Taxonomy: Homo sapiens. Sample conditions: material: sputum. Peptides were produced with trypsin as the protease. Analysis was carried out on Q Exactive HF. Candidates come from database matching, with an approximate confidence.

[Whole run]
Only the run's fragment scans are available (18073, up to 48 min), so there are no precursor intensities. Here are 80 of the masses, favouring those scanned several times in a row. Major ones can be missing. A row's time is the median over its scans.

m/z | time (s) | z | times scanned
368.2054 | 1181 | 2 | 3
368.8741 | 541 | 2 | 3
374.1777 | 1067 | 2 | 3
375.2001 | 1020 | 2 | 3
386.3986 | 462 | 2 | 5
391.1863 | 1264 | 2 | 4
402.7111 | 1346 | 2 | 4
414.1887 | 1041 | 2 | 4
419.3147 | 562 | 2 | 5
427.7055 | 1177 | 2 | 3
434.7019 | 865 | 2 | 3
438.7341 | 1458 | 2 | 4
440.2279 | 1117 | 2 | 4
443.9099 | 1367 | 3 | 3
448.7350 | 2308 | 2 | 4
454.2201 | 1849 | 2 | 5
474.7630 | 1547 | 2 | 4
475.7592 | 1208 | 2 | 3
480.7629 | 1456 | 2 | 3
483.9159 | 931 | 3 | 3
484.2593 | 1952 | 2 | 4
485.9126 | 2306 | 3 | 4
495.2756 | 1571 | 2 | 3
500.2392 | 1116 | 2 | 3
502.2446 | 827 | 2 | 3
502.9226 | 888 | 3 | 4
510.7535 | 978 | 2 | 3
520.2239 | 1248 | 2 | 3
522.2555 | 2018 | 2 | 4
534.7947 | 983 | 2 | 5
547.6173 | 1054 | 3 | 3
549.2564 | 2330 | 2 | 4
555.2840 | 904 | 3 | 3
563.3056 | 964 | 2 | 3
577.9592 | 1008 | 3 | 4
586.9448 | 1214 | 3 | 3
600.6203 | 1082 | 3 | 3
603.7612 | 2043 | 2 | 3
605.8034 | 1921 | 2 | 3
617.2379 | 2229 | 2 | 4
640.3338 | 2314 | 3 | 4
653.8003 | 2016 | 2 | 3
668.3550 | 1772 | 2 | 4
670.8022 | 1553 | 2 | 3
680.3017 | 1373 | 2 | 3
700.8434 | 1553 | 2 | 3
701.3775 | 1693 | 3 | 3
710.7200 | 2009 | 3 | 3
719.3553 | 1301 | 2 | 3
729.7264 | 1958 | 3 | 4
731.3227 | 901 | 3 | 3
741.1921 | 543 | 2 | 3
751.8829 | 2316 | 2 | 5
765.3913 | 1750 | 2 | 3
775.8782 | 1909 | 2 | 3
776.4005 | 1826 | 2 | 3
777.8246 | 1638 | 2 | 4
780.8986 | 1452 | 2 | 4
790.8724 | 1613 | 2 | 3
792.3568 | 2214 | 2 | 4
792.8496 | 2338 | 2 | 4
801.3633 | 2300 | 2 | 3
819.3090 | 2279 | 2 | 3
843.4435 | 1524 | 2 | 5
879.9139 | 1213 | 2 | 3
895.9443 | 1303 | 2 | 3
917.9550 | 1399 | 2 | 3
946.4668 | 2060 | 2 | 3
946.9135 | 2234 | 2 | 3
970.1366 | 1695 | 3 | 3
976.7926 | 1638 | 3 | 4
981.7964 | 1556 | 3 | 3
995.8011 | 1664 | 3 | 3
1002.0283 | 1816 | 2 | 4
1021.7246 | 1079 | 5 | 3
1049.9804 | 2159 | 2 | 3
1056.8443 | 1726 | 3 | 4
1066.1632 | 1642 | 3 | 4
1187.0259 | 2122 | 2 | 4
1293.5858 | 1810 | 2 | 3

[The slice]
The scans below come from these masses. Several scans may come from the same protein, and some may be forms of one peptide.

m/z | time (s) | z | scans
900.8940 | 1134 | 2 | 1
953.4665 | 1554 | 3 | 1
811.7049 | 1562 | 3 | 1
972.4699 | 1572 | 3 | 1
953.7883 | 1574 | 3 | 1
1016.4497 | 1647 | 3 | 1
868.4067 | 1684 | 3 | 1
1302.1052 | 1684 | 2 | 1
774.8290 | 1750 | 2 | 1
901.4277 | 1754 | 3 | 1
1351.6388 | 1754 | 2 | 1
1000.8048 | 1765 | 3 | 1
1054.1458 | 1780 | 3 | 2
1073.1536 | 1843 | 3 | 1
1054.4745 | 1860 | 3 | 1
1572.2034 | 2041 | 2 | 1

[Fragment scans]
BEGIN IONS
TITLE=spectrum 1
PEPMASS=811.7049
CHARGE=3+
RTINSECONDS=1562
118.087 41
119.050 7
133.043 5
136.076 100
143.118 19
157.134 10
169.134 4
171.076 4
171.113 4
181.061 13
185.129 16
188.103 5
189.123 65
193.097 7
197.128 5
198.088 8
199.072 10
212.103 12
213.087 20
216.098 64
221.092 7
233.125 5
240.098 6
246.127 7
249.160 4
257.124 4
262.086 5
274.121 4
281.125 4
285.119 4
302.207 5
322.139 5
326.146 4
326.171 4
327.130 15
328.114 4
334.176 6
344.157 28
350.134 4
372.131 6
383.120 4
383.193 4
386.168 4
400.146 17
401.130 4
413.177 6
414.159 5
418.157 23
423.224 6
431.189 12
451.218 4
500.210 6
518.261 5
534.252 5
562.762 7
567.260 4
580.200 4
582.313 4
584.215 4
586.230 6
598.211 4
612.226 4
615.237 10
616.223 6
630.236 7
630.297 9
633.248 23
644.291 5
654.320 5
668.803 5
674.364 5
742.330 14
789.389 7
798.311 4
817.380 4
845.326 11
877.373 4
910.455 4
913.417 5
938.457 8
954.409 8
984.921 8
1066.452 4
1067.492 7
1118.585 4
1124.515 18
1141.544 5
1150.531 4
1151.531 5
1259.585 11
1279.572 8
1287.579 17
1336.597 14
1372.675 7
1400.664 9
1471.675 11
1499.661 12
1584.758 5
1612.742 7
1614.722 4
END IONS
Explained peaks: 118.087 = y_1 | 189.123 = y_2 | 302.207 = y_3 | 1118.585 = y_10 | 216.098 = b_2 | 344.157 = b_3 | 431.189 = b_4 | 633.248 = b_6 | 845.326 = b_8 | 984.921 = b_18(2+) | 1066.452 = b_19(2+) | 171.113 = y_2-H2O | 198.088 = b_2-H2O | 199.072 = b_2-NH3 | 326.146 = b_3-H2O | 327.130 = b_3-NH3 | 413.177 = b_4-H2O | 414.159 = b_4-NH3 | 500.210 = b_5-H2O | 615.237 = b_6-H2O | 616.223 = b_6-NH3 | 188.103 = a_2 | 157.134 = int(LA-CO) | 169.134 = int(PV-CO) | 185.129 = int(LA) | 193.097 = int(GY-CO) | 197.128 = int(PV) | 212.103 = int(PN) | 213.087 = int(DP) | 221.092 = int(GY) | 257.124 = int(QQ) | 326.171 = int(PVE) | 328.114 = int(DPD) | 334.176 = int(GYL) | 350.134 = int(EGY) | 372.131 = int(PNC(+57.02)) | 383.193 = int(PVEG) | 418.157 = int(QSSD) | 584.215 = int(PDPNC(+57.02)) | 586.230 = int(PNC(+57.02)VD) | 742.330 = int(PNC(+57.02)VDR) | 133.043 = immonium C(cam) | 136.076 = immonium Y
Match: SQQSSDPDPNC(+57.02)VDRPVEGYLAV, strong
Protein: Lactotransferrin (LTF, P02788)

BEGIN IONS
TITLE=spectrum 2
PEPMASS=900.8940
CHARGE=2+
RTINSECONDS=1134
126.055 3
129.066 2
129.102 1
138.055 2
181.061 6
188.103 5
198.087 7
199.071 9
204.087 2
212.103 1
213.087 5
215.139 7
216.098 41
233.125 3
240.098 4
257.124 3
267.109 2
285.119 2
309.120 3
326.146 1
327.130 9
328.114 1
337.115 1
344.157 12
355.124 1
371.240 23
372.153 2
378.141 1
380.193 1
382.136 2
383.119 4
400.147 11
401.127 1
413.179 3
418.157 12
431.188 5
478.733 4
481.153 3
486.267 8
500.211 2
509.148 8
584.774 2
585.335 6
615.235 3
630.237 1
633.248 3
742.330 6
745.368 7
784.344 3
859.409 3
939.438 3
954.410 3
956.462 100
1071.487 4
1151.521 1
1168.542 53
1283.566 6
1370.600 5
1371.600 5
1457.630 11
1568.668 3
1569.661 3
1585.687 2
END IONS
Compared with scan 1, the neutral mass is about 632.32 Da lighter. The peaks in common include scan 1's b_2, b_3, b_4 and b_6. Shifted by that mass: scan 1's y_10 to 486.267 (y_4 here).
Explained peaks: 215.139 = y_2 | 371.240 = y_3 | 486.267 = y_4 | 585.335 = y_5 | 745.368 = y_6 | 859.409 = y_7 | 956.462 = y_8 | 478.733 = y_8(2+) | 1071.487 = y_9 | 1168.542 = y_10 | 584.774 = y_10(2+) | 1283.566 = y_11 | 1370.600 = y_12 | 1457.630 = y_13 | 1585.687 = y_14 | 216.098 = b_2 | 344.157 = b_3 | 431.188 = b_4 | 633.248 = b_6 | 939.438 = y_8-NH3 | 1151.521 = y_10-NH3 | 784.344 = y_14-H2O(2+) | 198.087 = b_2-H2O | 199.071 = b_2-NH3 | 326.146 = b_3-H2O | 327.130 = b_3-NH3 | 413.179 = b_4-H2O | 500.211 = b_5-H2O | 615.235 = b_6-H2O | 188.103 = a_2 | 212.103 = int(PN) | 213.087 = int(DP) | 257.124 = int(QQ) | 328.114 = int(DPD) | 418.157 = int(QSSD) | 742.330 = int(PNC(+57.02)VDR) | 1371.600 = y_12+i
Match: SQQSSDPDPNC(+57.02)VDRPV, very strong
Protein: Lactotransferrin (LTF, P02788)

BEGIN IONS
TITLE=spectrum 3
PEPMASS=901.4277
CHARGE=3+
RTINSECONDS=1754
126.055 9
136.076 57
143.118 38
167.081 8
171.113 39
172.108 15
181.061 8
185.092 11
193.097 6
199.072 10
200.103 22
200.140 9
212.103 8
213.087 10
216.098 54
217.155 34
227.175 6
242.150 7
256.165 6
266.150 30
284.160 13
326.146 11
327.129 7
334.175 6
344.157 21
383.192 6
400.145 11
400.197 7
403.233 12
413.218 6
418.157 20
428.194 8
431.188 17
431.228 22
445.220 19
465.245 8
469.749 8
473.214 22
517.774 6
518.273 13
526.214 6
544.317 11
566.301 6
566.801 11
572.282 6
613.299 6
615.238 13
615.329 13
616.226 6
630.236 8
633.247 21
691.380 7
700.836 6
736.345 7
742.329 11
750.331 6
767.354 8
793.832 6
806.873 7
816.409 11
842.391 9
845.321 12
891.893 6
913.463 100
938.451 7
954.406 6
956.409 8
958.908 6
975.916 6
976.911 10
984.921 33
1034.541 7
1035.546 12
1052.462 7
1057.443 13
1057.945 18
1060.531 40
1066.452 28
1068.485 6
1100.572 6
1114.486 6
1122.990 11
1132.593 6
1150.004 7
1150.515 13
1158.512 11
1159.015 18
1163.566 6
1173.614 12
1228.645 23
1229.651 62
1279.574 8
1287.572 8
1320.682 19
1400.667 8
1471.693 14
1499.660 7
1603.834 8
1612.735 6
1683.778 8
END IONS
Compared with scan 1, this peptide measures about 269.17 Da heavier. The peaks in common include that scan's b_2, b_3, b_4, b_6, b_8, b_18(2+) and b_19(2+).
Explained peaks: 217.155 = y_2 | 216.098 = b_2 | 344.157 = b_3 | 431.188 = b_4 | 633.247 = b_6 | 845.321 = b_8 | 793.832 = b_14(2+) | 891.893 = b_16(2+) | 956.409 = b_17(2+) | 984.921 = b_18(2+) | 1066.452 = b_19(2+) | 1122.990 = b_20(2+) | 1158.512 = b_21(2+) | 199.072 = b_2-NH3 | 326.146 = b_3-H2O | 327.129 = b_3-NH3 | 615.238 = b_6-H2O | 616.226 = b_6-NH3 | 975.916 = b_18-H2O(2+) | 1057.443 = b_19-H2O(2+) | 1057.945 = b_19-NH3(2+) | 1114.486 = b_20-NH3(2+) | 1150.004 = b_21-NH3(2+) | 242.150 = int(AVA) | 334.175 = int(GYL) | 383.192 = int(PVEG) | 418.157 = int(QSSD) | 742.329 = int(PNC(+57.02)VDR) | 136.076 = immonium Y | 1150.515 = b_21-NH3(2+)+i | 1159.015 = b_21(2+)+i
Match: SQQSSDPDPNC(+57.02)VDRPVEGYLAVAVV, very strong
Protein: Lactotransferrin (LTF, P02788)

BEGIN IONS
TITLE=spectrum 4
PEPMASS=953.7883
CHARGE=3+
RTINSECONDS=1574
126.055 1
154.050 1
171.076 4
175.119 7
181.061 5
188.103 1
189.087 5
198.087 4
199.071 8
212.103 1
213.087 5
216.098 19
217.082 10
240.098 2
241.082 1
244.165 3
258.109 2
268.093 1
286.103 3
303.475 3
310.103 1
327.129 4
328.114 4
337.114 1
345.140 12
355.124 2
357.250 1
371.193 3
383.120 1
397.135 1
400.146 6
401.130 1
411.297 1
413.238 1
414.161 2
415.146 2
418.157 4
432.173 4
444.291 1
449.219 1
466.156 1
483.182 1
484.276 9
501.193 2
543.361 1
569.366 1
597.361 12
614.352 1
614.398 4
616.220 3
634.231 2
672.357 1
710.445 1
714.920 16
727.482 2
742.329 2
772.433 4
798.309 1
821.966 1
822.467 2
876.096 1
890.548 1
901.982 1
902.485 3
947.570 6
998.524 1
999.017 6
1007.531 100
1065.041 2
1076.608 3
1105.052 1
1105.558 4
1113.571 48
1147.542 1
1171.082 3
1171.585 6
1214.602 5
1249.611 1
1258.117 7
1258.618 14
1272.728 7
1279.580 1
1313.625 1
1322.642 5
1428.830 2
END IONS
Explained peaks: 175.119 = y_1 | 444.291 = y_4 | 543.361 = y_5 | 614.398 = y_6 | 727.482 = y_7 | 890.548 = y_8 | 947.570 = y_9 | 1076.608 = y_10 | 1272.728 = y_12 | 1428.830 = y_13 | 714.920 = y_13(2+) | 772.433 = y_14(2+) | 821.966 = y_15(2+) | 901.982 = y_16(2+) | 1007.531 = y_18(2+) | 1065.041 = y_19(2+) | 1113.571 = y_20(2+) | 1171.082 = y_21(2+) | 1214.602 = y_22(2+) | 1258.117 = y_23(2+) | 1322.642 = y_24(2+) | 216.098 = b_2 | 345.140 = b_3 | 432.173 = b_4 | 634.231 = b_6 | 998.524 = y_18-H2O(2+) | 999.017 = y_18-NH3(2+) | 1105.052 = y_20-NH3(2+) | 1249.611 = y_23-NH3(2+) | 1313.625 = y_24-H2O(2+) | 198.087 = b_2-H2O | 199.071 = b_2-NH3 | 327.129 = b_3-H2O | 328.114 = b_3-NH3 | 414.161 = b_4-H2O | 415.146 = b_4-NH3 | 501.193 = b_5-H2O | 616.220 = b_6-H2O | 188.103 = a_2 | 189.087 = int(Q(+0.98)S-CO) | 212.103 = int(PN) | 213.087 = int(DP) | 217.082 = int(Q(+0.98)S) | 258.109 = int(QQ(+0.98)) | 742.329 = int(PNC(+57.02)VDR) | 822.467 = y_15(2+)+i | 1171.585 = y_21(2+)+i | 1258.618 = y_23(2+)+i
Match: SQQ(+0.98)SSDPDPNC(+57.02)VDRPVEGYLAVAVVR, very strong
Protein: Lactotransferrin (LTF, P02788)

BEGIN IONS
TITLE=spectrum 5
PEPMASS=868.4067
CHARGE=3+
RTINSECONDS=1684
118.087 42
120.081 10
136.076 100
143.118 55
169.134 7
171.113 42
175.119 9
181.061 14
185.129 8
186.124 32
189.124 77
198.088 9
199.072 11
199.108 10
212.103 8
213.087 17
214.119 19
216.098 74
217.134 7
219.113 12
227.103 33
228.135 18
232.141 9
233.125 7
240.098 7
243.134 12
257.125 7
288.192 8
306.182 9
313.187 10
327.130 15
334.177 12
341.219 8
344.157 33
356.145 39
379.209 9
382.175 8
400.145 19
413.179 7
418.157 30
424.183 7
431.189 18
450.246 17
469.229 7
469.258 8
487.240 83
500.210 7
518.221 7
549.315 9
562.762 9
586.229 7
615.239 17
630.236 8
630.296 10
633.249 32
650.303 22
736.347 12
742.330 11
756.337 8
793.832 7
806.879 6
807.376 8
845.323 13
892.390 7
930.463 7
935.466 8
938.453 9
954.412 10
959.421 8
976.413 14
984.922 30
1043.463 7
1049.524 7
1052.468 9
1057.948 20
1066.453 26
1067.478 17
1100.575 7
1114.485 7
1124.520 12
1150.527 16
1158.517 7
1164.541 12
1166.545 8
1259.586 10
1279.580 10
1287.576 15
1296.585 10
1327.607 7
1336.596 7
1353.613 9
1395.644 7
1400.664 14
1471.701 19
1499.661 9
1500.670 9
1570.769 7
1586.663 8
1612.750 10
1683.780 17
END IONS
Against scan 3, this peptide measures about 99.06 Da lighter. The peaks in common include that scan's b_3, b_4, b_6, b_8, b_14(2+), b_18(2+), b_19(2+) and b_21(2+). Moved by the same mass: that scan's y_2 to 118.087 (y_1 here).
Explained peaks: 118.087 = y_1 | 189.124 = y_2 | 288.192 = y_3 | 216.098 = b_2 | 344.157 = b_3 | 431.189 = b_4 | 518.221 = b_5 | 633.249 = b_6 | 845.323 = b_8 | 1586.663 = b_14 | 793.832 = b_14(2+) | 984.922 = b_18(2+) | 1066.453 = b_19(2+) | 1158.517 = b_21(2+) | 171.113 = y_2-H2O | 341.219 = y_4-H2O | 198.088 = b_2-H2O | 199.072 = b_2-NH3 | 327.130 = b_3-NH3 | 413.179 = b_4-H2O | 500.210 = b_5-H2O | 615.239 = b_6-H2O | 976.413 = b_18-NH3(2+) | 1057.948 = b_19-NH3(2+) | 1114.485 = b_20-NH3(2+) | 334.177 = int(GYL) | 418.157 = int(QSSD) | 424.183 = int(PDPN) | 586.229 = int(PNC(+57.02)VD) | 742.330 = int(PNC(+57.02)VDR) | 136.076 = immonium Y
Match: SQQSSDPDPNC(+57.02)VDRPVEGYLAVAV, very strong
Protein: Lactotransferrin (LTF, P02788)

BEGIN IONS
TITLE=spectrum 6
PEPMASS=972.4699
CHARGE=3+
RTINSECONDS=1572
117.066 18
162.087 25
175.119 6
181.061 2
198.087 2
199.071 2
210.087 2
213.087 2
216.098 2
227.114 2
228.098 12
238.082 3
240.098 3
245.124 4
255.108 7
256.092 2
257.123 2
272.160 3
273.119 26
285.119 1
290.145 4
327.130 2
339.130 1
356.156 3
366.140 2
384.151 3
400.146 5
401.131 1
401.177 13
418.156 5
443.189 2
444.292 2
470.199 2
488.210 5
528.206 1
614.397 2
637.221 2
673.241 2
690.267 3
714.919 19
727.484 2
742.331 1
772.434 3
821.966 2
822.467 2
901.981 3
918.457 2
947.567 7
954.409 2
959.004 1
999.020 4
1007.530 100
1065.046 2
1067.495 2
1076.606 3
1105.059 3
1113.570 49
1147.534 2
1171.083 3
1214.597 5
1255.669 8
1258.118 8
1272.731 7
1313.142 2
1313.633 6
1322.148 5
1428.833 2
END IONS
Against scan 4, this peptide measures about 56.04 Da heavier. Recurring here: scan 4's y_15(2+), y_16(2+), y_18(2+), y_19(2+), y_20(2+), y_21(2+), y_22(2+) and y_23(2+). Moved by the same mass: that scan's b_3 to 401.177, b_4 to 488.210, b_6 to 690.267.
Explained peaks: 175.119 = y_1 | 444.292 = y_4 | 614.397 = y_6 | 727.484 = y_7 | 947.567 = y_9 | 1076.606 = y_10 | 1272.731 = y_12 | 1428.833 = y_13 | 714.919 = y_13(2+) | 772.434 = y_14(2+) | 821.966 = y_15(2+) | 901.981 = y_16(2+) | 959.004 = y_17(2+) | 1007.530 = y_18(2+) | 1065.046 = y_19(2+) | 1113.570 = y_20(2+) | 1171.083 = y_21(2+) | 1214.597 = y_22(2+) | 1258.118 = y_23(2+) | 1322.148 = y_24(2+) | 273.119 = b_2 | 401.177 = b_3 | 488.210 = b_4 | 690.267 = b_6 | 999.020 = y_18-NH3(2+) | 1105.059 = y_20-NH3(2+) | 1313.142 = y_24-H2O(2+) | 1313.633 = y_24-NH3(2+) | 255.108 = b_2-H2O | 256.092 = b_2-NH3 | 384.151 = b_3-NH3 | 470.199 = b_4-H2O | 673.241 = b_6-NH3 | 117.066 = a_1 | 245.124 = a_2 | 198.087 = int(QS-H2O) | 213.087 = int(DP) | 216.098 = int(QS) | 257.123 = int(QQ) | 327.130 = int(DPN) | 418.156 = int(QSSD) | 742.331 = int(PNC(+57.02)VDR) | 822.467 = y_15(2+)+i
Match: (+57.02)-SQQSSDPDPNC(+57.02)VDRPVEGYLAVAVVR, moderate
Protein: Lactotransferrin (LTF, P02788), if the peptide is right

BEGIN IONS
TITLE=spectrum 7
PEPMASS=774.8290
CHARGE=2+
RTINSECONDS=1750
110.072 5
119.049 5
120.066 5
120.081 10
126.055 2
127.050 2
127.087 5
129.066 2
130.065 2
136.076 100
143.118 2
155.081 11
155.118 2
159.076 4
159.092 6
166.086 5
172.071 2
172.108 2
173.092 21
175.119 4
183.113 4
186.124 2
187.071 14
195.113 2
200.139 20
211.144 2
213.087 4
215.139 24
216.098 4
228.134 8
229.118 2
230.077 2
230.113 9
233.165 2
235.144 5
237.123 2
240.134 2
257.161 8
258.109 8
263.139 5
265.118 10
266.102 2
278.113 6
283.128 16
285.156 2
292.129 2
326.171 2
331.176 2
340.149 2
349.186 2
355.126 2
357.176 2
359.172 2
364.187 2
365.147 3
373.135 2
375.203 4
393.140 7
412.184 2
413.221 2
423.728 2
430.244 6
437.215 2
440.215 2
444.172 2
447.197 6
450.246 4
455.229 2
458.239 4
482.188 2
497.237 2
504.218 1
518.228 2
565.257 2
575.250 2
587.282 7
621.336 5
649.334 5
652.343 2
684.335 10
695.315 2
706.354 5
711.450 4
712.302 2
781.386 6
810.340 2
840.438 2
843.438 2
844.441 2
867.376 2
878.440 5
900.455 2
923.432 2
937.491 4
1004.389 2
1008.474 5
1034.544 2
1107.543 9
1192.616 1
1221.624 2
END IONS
Explained peaks: 120.066 = y_1 | 283.128 = y_2 | 187.071 = b_2 | 258.109 = b_3 | 373.135 = b_4 | 444.172 = b_5 | 1004.389 = b_11 | 265.118 = y_2-H2O | 364.187 = y_3-H2O | 355.126 = b_4-H2O | 159.076 = a_2 | 230.113 = a_3 | 230.077 = int(DGG) | 278.113 = int(GGY) | 393.140 = int(DGGY) | 136.076 = immonium Y
Match: GEADAMSLDGGYVYT, very strong
Protein: Lactotransferrin (LTF, P02788)

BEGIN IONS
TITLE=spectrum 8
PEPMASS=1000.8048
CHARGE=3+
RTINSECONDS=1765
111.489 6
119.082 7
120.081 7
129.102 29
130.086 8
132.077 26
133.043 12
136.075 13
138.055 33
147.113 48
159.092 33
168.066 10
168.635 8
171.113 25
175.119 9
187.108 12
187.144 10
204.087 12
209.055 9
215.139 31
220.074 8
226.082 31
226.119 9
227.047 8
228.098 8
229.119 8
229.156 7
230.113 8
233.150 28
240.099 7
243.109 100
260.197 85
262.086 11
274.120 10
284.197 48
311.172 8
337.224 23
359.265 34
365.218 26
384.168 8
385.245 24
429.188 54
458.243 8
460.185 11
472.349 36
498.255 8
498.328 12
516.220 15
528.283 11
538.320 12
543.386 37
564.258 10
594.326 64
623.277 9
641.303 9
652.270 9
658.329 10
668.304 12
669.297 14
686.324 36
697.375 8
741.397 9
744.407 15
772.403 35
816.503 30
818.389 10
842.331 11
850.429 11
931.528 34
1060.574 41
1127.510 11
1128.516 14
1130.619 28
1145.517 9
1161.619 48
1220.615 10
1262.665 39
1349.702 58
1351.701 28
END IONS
Explained peaks: 147.113 = y_1 | 260.197 = y_2 | 359.265 = y_3 | 472.349 = y_4 | 543.386 = y_5 | 816.503 = y_7 | 931.528 = y_8 | 1060.574 = y_9 | 1161.619 = y_10 | 1262.665 = y_11 | 1349.702 = y_12 | 243.109 = b_2 | 429.188 = b_3 | 516.220 = b_4 | 686.324 = b_6 | 1145.517 = b_11 | 129.102 = y_1-H2O | 130.086 = y_1-NH3 | 226.082 = b_2-NH3 | 669.297 = b_6-NH3 | 1127.510 = b_11-H2O | 658.329 = a_6 | 171.113 = int(GL) | 187.108 = int(SV) | 262.086 = int(TC(+57.02)) | 274.120 = int(WS) | 284.197 = int(ALV) | 458.243 = int(C(+57.02)IAL) | 460.185 = int(DC(+57.02)IA) | 133.043 = immonium C(cam) | 159.092 = immonium W | 1128.516 = b_11-H2O+i
Match: NQWSGLSEGSVTC(+57.02)SSASTTEDC(+57.02)IALVLK, very strong
Protein: Lactotransferrin (LTF, P02788)

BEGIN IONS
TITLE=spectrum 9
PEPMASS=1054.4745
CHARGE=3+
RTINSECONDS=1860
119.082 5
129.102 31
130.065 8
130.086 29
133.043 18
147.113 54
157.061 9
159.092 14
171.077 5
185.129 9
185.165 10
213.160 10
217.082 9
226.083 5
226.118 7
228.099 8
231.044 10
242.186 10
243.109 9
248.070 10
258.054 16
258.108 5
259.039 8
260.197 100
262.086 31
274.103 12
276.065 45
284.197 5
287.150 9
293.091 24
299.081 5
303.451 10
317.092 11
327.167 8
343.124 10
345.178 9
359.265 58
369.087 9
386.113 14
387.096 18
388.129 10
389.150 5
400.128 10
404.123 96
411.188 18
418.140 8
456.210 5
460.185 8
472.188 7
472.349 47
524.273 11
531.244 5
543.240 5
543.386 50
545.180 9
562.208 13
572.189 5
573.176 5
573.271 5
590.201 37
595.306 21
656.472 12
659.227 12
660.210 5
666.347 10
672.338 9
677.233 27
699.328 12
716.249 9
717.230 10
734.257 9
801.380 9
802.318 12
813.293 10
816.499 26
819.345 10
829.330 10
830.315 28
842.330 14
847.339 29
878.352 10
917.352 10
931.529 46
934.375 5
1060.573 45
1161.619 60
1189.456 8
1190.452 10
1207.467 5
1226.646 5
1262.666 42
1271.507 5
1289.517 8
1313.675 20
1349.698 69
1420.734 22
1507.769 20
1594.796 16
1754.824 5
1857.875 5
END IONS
Compared with scan 8, the neutral mass is about 161.01 Da heavier. Recurring here: scan 8's y_4, y_5, y_7, y_8, y_9, y_10, y_11 and y_12. Shifted by that mass: that scan's b_2 to 404.123 (b_3 here), b_3 to 590.201 (b_4 here), b_4 to 677.233 (b_5 here), b_6 to 847.339 (b_7 here).
Explained peaks: 147.113 = y_1 | 260.197 = y_2 | 359.265 = y_3 | 472.349 = y_4 | 543.386 = y_5 | 656.472 = y_6 | 816.499 = y_7 | 931.529 = y_8 | 1060.573 = y_9 | 1161.619 = y_10 | 1262.666 = y_11 | 1349.698 = y_12 | 1420.734 = y_13 | 1507.769 = y_14 | 1594.796 = y_15 | 1754.824 = y_16 | 276.065 = b_2 | 404.123 = b_3 | 590.201 = b_4 | 677.233 = b_5 | 734.257 = b_6 | 847.339 = b_7 | 934.375 = b_8 | 1207.467 = b_11 | 129.102 = y_1-H2O | 130.086 = y_1-NH3 | 242.186 = y_2-H2O | 666.347 = y_12-H2O(2+) | 258.054 = b_2-H2O | 259.039 = b_2-NH3 | 386.113 = b_3-H2O | 387.096 = b_3-NH3 | 572.189 = b_4-H2O | 573.176 = b_4-NH3 | 659.227 = b_5-H2O | 660.210 = b_5-NH3 | 716.249 = b_6-H2O | 717.230 = b_6-NH3 | 829.330 = b_7-H2O | 830.315 = b_7-NH3 | 917.352 = b_8-NH3 | 1189.456 = b_11-H2O | 1190.452 = b_11-NH3 | 1289.517 = b_12-NH3 | 133.043 = a_1 | 248.070 = a_2 | 562.208 = a_4 | 819.345 = a_7 | 185.129 = int(IA) | 185.165 = int(LV-CO) | 213.160 = int(LV) | 217.082 = int(SE) | 262.086 = int(TC(+57.02)) | 274.103 = int(SEG) | 284.197 = int(ALV) | 345.178 = int(SGLS) | 389.150 = int(DC(+57.02)I) | 460.185 = int(DC(+57.02)IA) | 159.092 = immonium W
Match: C(+57.02)N(+0.98)QWSGLSEGSVTC(+57.02)SSASTTEDC(+57.02)IALVLK, strong; else C(+57.02)NQ(+0.98)WSGLSEGSVTC(+57.02)SSASTTEDC(+57.02)IALVLK, very weak
The doubt is over which residue is modified.
Protein: Lactotransferrin (LTF, P02788)

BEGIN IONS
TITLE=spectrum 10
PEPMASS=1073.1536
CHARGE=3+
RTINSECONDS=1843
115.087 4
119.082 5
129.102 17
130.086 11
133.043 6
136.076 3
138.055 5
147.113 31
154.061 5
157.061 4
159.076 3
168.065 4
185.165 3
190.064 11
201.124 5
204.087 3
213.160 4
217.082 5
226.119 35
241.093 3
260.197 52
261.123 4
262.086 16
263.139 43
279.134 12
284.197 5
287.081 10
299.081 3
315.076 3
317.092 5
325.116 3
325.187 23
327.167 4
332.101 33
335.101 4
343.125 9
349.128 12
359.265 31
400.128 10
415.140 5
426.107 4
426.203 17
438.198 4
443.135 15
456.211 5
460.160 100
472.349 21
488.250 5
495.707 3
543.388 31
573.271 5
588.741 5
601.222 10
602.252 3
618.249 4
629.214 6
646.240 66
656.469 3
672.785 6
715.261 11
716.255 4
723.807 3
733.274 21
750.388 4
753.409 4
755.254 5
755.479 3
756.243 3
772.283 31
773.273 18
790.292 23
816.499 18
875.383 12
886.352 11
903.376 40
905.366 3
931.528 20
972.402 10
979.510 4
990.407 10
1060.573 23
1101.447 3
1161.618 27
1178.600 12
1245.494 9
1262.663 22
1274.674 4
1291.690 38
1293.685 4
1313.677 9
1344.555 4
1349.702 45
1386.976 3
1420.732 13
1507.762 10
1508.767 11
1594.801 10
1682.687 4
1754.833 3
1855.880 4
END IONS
Compared with scan 9, the neutral mass is about 56.04 Da heavier. Shared peaks include that scan's y_9, y_10, y_11, y_12, y_13, y_14, y_15 and y_16. Shifted by that mass: scan 9's b_2 to 332.101, b_3 to 460.160, b_4 to 646.240, b_5 to 733.274, b_6 to 790.292.
Explained peaks: 147.113 = y_1 | 260.197 = y_2 | 359.265 = y_3 | 472.349 = y_4 | 543.388 = y_5 | 656.469 = y_6 | 816.499 = y_7 | 931.528 = y_8 | 1060.573 = y_9 | 1161.618 = y_10 | 1262.663 = y_11 | 1349.702 = y_12 | 1420.732 = y_13 | 1507.762 = y_14 | 1594.801 = y_15 | 1754.833 = y_16 | 1855.880 = y_17 | 332.101 = b_2 | 460.160 = b_3 | 646.240 = b_4 | 733.274 = b_5 | 790.292 = b_6 | 903.376 = b_7 | 990.407 = b_8 | 129.102 = y_1-H2O | 130.086 = y_1-NH3 | 315.076 = b_2-NH3 | 443.135 = b_3-NH3 | 629.214 = b_4-NH3 | 715.261 = b_5-H2O | 772.283 = b_6-H2O | 773.273 = b_6-NH3 | 886.352 = b_7-NH3 | 972.402 = b_8-H2O | 1101.447 = b_9-H2O | 1245.494 = b_11-H2O | 1344.555 = b_12-H2O | 190.064 = a_1 | 618.249 = a_4 | 875.383 = a_7 | 159.076 = int(SA) | 185.165 = int(LV-CO) | 201.124 = int(LS) | 213.160 = int(LV) | 217.082 = int(SE) | 262.086 = int(TC(+57.02)) | 284.197 = int(ALV) | 317.092 = int(C(+57.02)SS-H2O) | 335.101 = int(C(+57.02)SS) | 133.043 = immonium C(cam) | 1508.767 = y_14+i
Match: (+57.02)-C(+57.02)NQWSGLSEGSVTC(+57.02)SSASTTEDC(+57.02)IALVLK, moderate
Protein: Lactotransferrin (LTF, P02788), if the peptide is right

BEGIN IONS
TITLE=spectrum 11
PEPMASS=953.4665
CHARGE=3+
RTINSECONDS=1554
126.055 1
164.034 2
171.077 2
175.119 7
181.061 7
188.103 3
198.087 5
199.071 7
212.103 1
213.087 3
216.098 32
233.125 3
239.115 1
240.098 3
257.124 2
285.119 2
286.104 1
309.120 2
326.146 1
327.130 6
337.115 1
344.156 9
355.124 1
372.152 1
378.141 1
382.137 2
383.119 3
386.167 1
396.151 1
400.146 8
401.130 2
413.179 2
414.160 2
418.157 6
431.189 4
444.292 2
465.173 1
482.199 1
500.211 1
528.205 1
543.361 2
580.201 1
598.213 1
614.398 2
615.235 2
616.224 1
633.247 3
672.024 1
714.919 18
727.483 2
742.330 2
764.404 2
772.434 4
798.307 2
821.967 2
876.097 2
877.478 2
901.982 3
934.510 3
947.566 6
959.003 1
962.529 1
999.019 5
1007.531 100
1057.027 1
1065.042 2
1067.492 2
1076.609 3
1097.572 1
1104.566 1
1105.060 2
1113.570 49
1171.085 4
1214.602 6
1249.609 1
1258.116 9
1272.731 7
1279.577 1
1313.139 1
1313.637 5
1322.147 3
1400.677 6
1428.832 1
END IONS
Compared with scan 4, this peptide measures about 0.97 Da lighter. Recurring here: scan 4's y_15(2+), y_16(2+), y_18(2+), y_19(2+), y_20(2+), y_21(2+), y_22(2+) and y_23(2+). Moved by the same mass, divided by the ion's charge: scan 4's y_24(2+) to 1322.147.
Explained peaks: 175.119 = y_1 | 444.292 = y_4 | 543.361 = y_5 | 614.398 = y_6 | 727.483 = y_7 | 947.566 = y_9 | 1076.609 = y_10 | 1272.731 = y_12 | 1428.832 = y_13 | 714.919 = y_13(2+) | 772.434 = y_14(2+) | 821.967 = y_15(2+) | 901.982 = y_16(2+) | 959.003 = y_17(2+) | 1007.531 = y_18(2+) | 1065.042 = y_19(2+) | 1113.570 = y_20(2+) | 1171.085 = y_21(2+) | 1214.602 = y_22(2+) | 1258.116 = y_23(2+) | 1322.147 = y_24(2+) | 216.098 = b_2 | 344.156 = b_3 | 431.189 = b_4 | 633.247 = b_6 | 999.019 = y_18-NH3(2+) | 1104.566 = y_20-H2O(2+) | 1105.060 = y_20-NH3(2+) | 1249.609 = y_23-NH3(2+) | 1313.139 = y_24-H2O(2+) | 1313.637 = y_24-NH3(2+) | 198.087 = b_2-H2O | 199.071 = b_2-NH3 | 326.146 = b_3-H2O | 327.130 = b_3-NH3 | 413.179 = b_4-H2O | 414.160 = b_4-NH3 | 500.211 = b_5-H2O | 615.235 = b_6-H2O | 616.224 = b_6-NH3 | 188.103 = a_2 | 212.103 = int(PN) | 213.087 = int(DP) | 257.124 = int(QQ) | 418.157 = int(QSSD) | 742.330 = int(PNC(+57.02)VDR)
Match: SQQSSDPDPNC(+57.02)VDRPVEGYLAVAVVR, very strong
Protein: Lactotransferrin (LTF, P02788)

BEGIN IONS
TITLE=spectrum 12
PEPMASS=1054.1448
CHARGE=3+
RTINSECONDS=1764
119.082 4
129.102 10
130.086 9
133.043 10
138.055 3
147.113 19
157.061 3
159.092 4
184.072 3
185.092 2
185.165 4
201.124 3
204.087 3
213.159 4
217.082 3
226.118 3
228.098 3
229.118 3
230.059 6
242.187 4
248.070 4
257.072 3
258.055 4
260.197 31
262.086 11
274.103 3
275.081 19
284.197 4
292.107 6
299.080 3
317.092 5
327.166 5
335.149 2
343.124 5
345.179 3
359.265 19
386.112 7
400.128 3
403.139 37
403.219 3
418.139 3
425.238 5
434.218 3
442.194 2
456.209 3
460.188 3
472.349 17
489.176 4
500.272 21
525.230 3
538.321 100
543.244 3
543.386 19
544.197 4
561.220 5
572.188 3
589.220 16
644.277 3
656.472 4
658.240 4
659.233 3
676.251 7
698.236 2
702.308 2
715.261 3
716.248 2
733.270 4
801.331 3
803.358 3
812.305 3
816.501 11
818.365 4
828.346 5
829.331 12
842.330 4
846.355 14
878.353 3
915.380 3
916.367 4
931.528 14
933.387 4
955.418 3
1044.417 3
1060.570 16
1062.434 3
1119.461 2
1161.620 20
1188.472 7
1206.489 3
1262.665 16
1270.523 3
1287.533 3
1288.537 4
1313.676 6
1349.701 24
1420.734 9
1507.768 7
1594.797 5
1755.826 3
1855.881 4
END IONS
Against scan 9, this peptide measures about 0.99 Da lighter. The peaks in common include that scan's y_8, y_9, y_10, y_11, y_12, y_13, y_14 and y_15. Shifted by that mass: scan 9's b_2 to 275.081, b_3 to 403.139, b_4 to 589.220, b_5 to 676.251, b_6 to 733.270.
Explained peaks: 147.113 = y_1 | 260.197 = y_2 | 359.265 = y_3 | 472.349 = y_4 | 543.386 = y_5 | 656.472 = y_6 | 816.501 = y_7 | 931.528 = y_8 | 1060.570 = y_9 | 1161.620 = y_10 | 1262.665 = y_11 | 1349.701 = y_12 | 1420.734 = y_13 | 1507.768 = y_14 | 1594.797 = y_15 | 1855.881 = y_17 | 275.081 = b_2 | 403.139 = b_3 | 589.220 = b_4 | 676.251 = b_5 | 733.270 = b_6 | 846.355 = b_7 | 933.387 = b_8 | 1062.434 = b_9 | 1119.461 = b_10 | 1206.489 = b_11 | 129.102 = y_1-H2O | 130.086 = y_1-NH3 | 242.187 = y_2-H2O | 257.072 = b_2-H2O | 258.055 = b_2-NH3 | 386.112 = b_3-NH3 | 572.188 = b_4-NH3 | 658.240 = b_5-H2O | 715.261 = b_6-H2O | 716.248 = b_6-NH3 | 828.346 = b_7-H2O | 829.331 = b_7-NH3 | 915.380 = b_8-H2O | 916.367 = b_8-NH3 | 1044.417 = b_9-H2O | 1188.472 = b_11-H2O | 1287.533 = b_12-H2O | 1288.537 = b_12-NH3 | 133.043 = a_1 | 561.220 = a_4 | 818.365 = a_7 | 185.165 = int(LV-CO) | 201.124 = int(LS) | 213.159 = int(LV) | 217.082 = int(SE) | 230.059 = int(C(+57.02)S-H2O) | 248.070 = int(C(+57.02)S) | 262.086 = int(TC(+57.02)) | 274.103 = int(SEG) | 284.197 = int(ALV) | 345.179 = int(SGLS) | 460.188 = int(DC(+57.02)IA) | 159.092 = immonium W
Match: C(+57.02)NQWSGLSEGSVTC(+57.02)SSASTTEDC(+57.02)IALVLK, very strong
Protein: Lactotransferrin (LTF, P02788)

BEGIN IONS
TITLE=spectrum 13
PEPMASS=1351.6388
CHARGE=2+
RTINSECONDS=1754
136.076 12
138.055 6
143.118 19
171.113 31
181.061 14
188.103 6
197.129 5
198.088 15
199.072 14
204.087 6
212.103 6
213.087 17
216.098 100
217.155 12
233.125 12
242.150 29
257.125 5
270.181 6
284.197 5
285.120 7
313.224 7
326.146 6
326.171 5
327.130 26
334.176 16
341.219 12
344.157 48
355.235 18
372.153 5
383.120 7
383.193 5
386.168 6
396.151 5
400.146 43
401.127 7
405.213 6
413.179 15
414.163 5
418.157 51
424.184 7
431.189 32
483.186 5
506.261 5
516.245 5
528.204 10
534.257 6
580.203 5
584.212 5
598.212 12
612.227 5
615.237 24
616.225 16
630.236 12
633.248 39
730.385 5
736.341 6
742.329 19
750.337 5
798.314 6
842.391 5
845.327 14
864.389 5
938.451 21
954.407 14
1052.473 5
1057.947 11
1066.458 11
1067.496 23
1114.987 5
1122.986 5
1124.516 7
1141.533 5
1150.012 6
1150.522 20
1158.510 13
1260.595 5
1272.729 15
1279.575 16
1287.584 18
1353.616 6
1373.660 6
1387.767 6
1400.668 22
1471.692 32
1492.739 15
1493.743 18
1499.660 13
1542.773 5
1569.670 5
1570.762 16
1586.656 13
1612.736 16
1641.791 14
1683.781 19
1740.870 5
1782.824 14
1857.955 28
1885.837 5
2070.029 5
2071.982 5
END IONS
The same neutral mass as scan 3, at another charge and at about the same time. Recurring here: that scan's b_3, b_4, b_6, b_8, b_19(2+), b_20(2+), b_21(2+) and y_2.
Explained peaks: 217.155 = y_2 | 1272.729 = y_12 | 1387.767 = y_13 | 1857.955 = y_17 | 2070.029 = y_19 | 216.098 = b_2 | 344.157 = b_3 | 431.189 = b_4 | 633.248 = b_6 | 845.327 = b_8 | 1586.656 = b_14 | 1066.458 = b_19(2+) | 1122.986 = b_20(2+) | 1158.510 = b_21(2+) | 270.181 = y_3-H2O | 198.088 = b_2-H2O | 199.072 = b_2-NH3 | 326.146 = b_3-H2O | 327.130 = b_3-NH3 | 413.179 = b_4-H2O | 414.163 = b_4-NH3 | 615.237 = b_6-H2O | 616.225 = b_6-NH3 | 1057.947 = b_19-NH3(2+) | 1150.012 = b_21-NH3(2+) | 188.103 = a_2 | 242.150 = int(AVA) | 284.197 = int(LAV) | 326.171 = int(PVE) | 334.176 = int(GYL) | 341.219 = int(AVAV) | 355.235 = int(LAVA) | 383.193 = int(PVEG) | 405.213 = int(GYLA) | 418.157 = int(QSSD) | 424.184 = int(PDPN) | 584.212 = int(PDPNC(+57.02)) | 742.329 = int(PNC(+57.02)VDR) | 136.076 = immonium Y
Match: SQQSSDPDPNC(+57.02)VDRPVEGYLAVAVV, very strong
Protein: Lactotransferrin (LTF, P02788)

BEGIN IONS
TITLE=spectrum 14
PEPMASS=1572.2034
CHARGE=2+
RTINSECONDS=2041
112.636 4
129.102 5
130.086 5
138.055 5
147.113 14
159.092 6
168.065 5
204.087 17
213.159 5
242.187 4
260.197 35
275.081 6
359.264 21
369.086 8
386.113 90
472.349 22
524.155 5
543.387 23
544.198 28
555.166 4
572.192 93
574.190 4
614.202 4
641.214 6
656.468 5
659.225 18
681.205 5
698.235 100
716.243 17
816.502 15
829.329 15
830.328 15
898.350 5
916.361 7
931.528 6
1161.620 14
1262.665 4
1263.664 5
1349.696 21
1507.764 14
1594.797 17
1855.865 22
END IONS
Compared with scan 12, the neutral mass is about 17.02 Da lighter. The peaks in common include that scan's y_7, y_8, y_10, y_11, y_12, y_14, y_15 and y_17. Moved by the same mass: scan 12's b_3 to 386.113, b_4 to 572.192, b_5 to 659.225, b_6 to 716.243, b_7 to 829.329.
Explained peaks: 147.113 = y_1 | 260.197 = y_2 | 359.264 = y_3 | 472.349 = y_4 | 543.387 = y_5 | 656.468 = y_6 | 816.502 = y_7 | 931.528 = y_8 | 1161.620 = y_10 | 1262.665 = y_11 | 1349.696 = y_12 | 1507.764 = y_14 | 1594.797 = y_15 | 1855.865 = y_17 | 275.081 = b_2 | 386.113 = b_3 | 572.192 = b_4 | 659.225 = b_5 | 716.243 = b_6 | 829.329 = b_7 | 916.361 = b_8 | 129.102 = y_1-H2O | 130.086 = y_1-NH3 | 242.187 = y_2-H2O | 369.086 = b_3-NH3 | 555.166 = b_4-NH3 | 641.214 = b_5-H2O | 698.235 = b_6-H2O | 898.350 = b_8-H2O | 544.198 = a_4 | 213.159 = int(LV) | 159.092 = immonium W | 830.328 = b_7+i | 1263.664 = y_11+i
Match: C(+57.02)NQ(-17.03)WSGLSEGSVTC(+57.02)SSASTTEDC(+57.02)IALVLK, weak; else C(+57.02)N(-17.03)QWSGLSEGSVTC(+57.02)SSASTTEDC(+57.02)IALVLK, very weak
The doubt is over which residue is modified.
Protein: Lactotransferrin (LTF, P02788), if the peptide is right

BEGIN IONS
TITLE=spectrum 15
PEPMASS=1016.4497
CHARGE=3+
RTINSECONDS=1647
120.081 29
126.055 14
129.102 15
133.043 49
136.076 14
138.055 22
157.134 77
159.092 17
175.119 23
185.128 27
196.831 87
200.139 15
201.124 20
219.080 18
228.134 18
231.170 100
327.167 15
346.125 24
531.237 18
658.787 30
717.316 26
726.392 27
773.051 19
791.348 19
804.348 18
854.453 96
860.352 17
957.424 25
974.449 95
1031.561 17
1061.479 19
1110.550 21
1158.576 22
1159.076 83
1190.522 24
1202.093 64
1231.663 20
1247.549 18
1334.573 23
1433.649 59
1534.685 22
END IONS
Explained peaks: 231.170 = y_2 | 531.237 = b_4 | 717.316 = b_5 | 804.348 = b_6 | 974.449 = b_8 | 1061.479 = b_9 | 1190.522 = b_10 | 1247.549 = b_11 | 1334.573 = b_12 | 1433.649 = b_13 | 1534.685 = b_14 | 957.424 = b_8-NH3 | 658.787 = b_12-H2O(2+) | 346.125 = int(TED) | 133.043 = immonium C(cam) | 159.092 = immonium W
Match: KC(+57.02)NQWSGLSEGSVTC(+57.02)SSASTTEDC(+57.02)IALV, strong
Protein: Lactotransferrin (LTF, P02788)

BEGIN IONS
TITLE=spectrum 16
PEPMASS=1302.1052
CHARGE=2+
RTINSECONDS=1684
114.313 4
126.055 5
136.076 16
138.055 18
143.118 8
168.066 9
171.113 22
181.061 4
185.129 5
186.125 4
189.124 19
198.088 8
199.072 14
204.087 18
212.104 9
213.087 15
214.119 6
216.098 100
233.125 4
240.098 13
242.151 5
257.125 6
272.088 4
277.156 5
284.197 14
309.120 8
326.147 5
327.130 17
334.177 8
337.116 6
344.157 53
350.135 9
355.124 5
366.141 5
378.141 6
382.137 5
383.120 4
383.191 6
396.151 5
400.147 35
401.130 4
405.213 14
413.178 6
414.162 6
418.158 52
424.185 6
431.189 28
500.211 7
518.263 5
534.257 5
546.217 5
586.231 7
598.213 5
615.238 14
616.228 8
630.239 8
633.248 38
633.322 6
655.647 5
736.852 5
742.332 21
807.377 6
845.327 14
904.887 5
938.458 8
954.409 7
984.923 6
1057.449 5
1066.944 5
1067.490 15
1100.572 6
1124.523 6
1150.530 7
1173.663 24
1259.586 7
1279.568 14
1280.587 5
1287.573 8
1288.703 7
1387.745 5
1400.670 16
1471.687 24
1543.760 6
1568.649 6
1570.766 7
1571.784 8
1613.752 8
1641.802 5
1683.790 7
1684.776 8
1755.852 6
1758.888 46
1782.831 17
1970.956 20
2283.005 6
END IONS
Same neutral mass as scan 5, in a different charge state and at about the same time. Shared peaks include that scan's b_2, b_3, b_4, b_6, b_8, b_18(2+) and y_2.
Explained peaks: 189.124 = y_2 | 1173.663 = y_11 | 1288.703 = y_12 | 1758.888 = y_16 | 1970.956 = y_18 | 216.098 = b_2 | 344.157 = b_3 | 431.189 = b_4 | 633.248 = b_6 | 845.327 = b_8 | 984.923 = b_18(2+) | 171.113 = y_2-H2O | 198.088 = b_2-H2O | 199.072 = b_2-NH3 | 326.147 = b_3-H2O | 327.130 = b_3-NH3 | 413.178 = b_4-H2O | 414.162 = b_4-NH3 | 500.211 = b_5-H2O | 615.238 = b_6-H2O | 616.228 = b_6-NH3 | 1568.649 = b_14-H2O | 1057.449 = b_19-H2O(2+) | 185.129 = int(LA) | 212.104 = int(PN) | 213.087 = int(DP) | 242.151 = int(AVA) | 257.125 = int(QQ) | 277.156 = int(YL) | 284.197 = int(LAV) | 334.177 = int(GYL) | 350.135 = int(EGY) | 383.191 = int(PVEG) | 405.213 = int(GYLA) | 418.158 = int(QSSD) | 424.185 = int(PDPN) | 586.231 = int(PNC(+57.02)VD) | 742.332 = int(PNC(+57.02)VDR) | 136.076 = immonium Y
Match: SQQSSDPDPNC(+57.02)VDRPVEGYLAVAV, strong
Protein: Lactotransferrin (LTF, P02788)

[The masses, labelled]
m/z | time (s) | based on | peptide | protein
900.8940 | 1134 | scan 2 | SQQSSDPDPNC(+57.02)VDRPV | LTF
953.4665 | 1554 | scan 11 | SQQSSDPDPNC(+57.02)VDRPVEGYLAVAVVR | LTF
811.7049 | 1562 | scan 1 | SQQSSDPDPNC(+57.02)VDRPVEGYLAV | LTF
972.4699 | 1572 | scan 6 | (+57.02)-SQQSSDPDPNC(+57.02)VDRPVEGYLAVAVVR (uncertain) | LTF, if the peptide is right
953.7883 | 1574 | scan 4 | SQQ(+0.98)SSDPDPNC(+57.02)VDRPVEGYLAVAVVR | LTF
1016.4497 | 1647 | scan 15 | KC(+57.02)NQWSGLSEGSVTC(+57.02)SSASTTEDC(+57.02)IALV | LTF
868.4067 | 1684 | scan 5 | SQQSSDPDPNC(+57.02)VDRPVEGYLAVAV | LTF
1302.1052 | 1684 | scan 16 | SQQSSDPDPNC(+57.02)VDRPVEGYLAVAV | LTF
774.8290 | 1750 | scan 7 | GEADAMSLDGGYVYT | LTF
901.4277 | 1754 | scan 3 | SQQSSDPDPNC(+57.02)VDRPVEGYLAVAVV | LTF
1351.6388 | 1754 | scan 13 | SQQSSDPDPNC(+57.02)VDRPVEGYLAVAVV | LTF
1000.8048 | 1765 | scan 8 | NQWSGLSEGSVTC(+57.02)SSASTTEDC(+57.02)IALVLK | LTF
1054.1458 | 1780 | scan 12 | C(+57.02)NQWSGLSEGSVTC(+57.02)SSASTTEDC(+57.02)IALVLK | LTF
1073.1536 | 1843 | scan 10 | (+57.02)-C(+57.02)NQWSGLSEGSVTC(+57.02)SSASTTEDC(+57.02)IALVLK (uncertain) | LTF, if the peptide is right
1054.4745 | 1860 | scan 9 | C(+57.02)N(+0.98)QWSGLSEGSVTC(+57.02)SSASTTEDC(+57.02)IALVLK (site uncertain) | LTF
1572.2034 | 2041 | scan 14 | C(+57.02)NQ(-17.03)WSGLSEGSVTC(+57.02)SSASTTEDC(+57.02)IALVLK (uncertain) | LTF, if the peptide is right

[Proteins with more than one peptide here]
- Scans 1, 2, 3, 4, 5, 7, 8, 9, 11, 12, 13, 15 and 16: 9 peptides of Lactotransferrin (LTF, P02788). These scans cover residues 376-420 and 436-461 of its 710 residues. Scans 6, 10 and 14 may belong here too.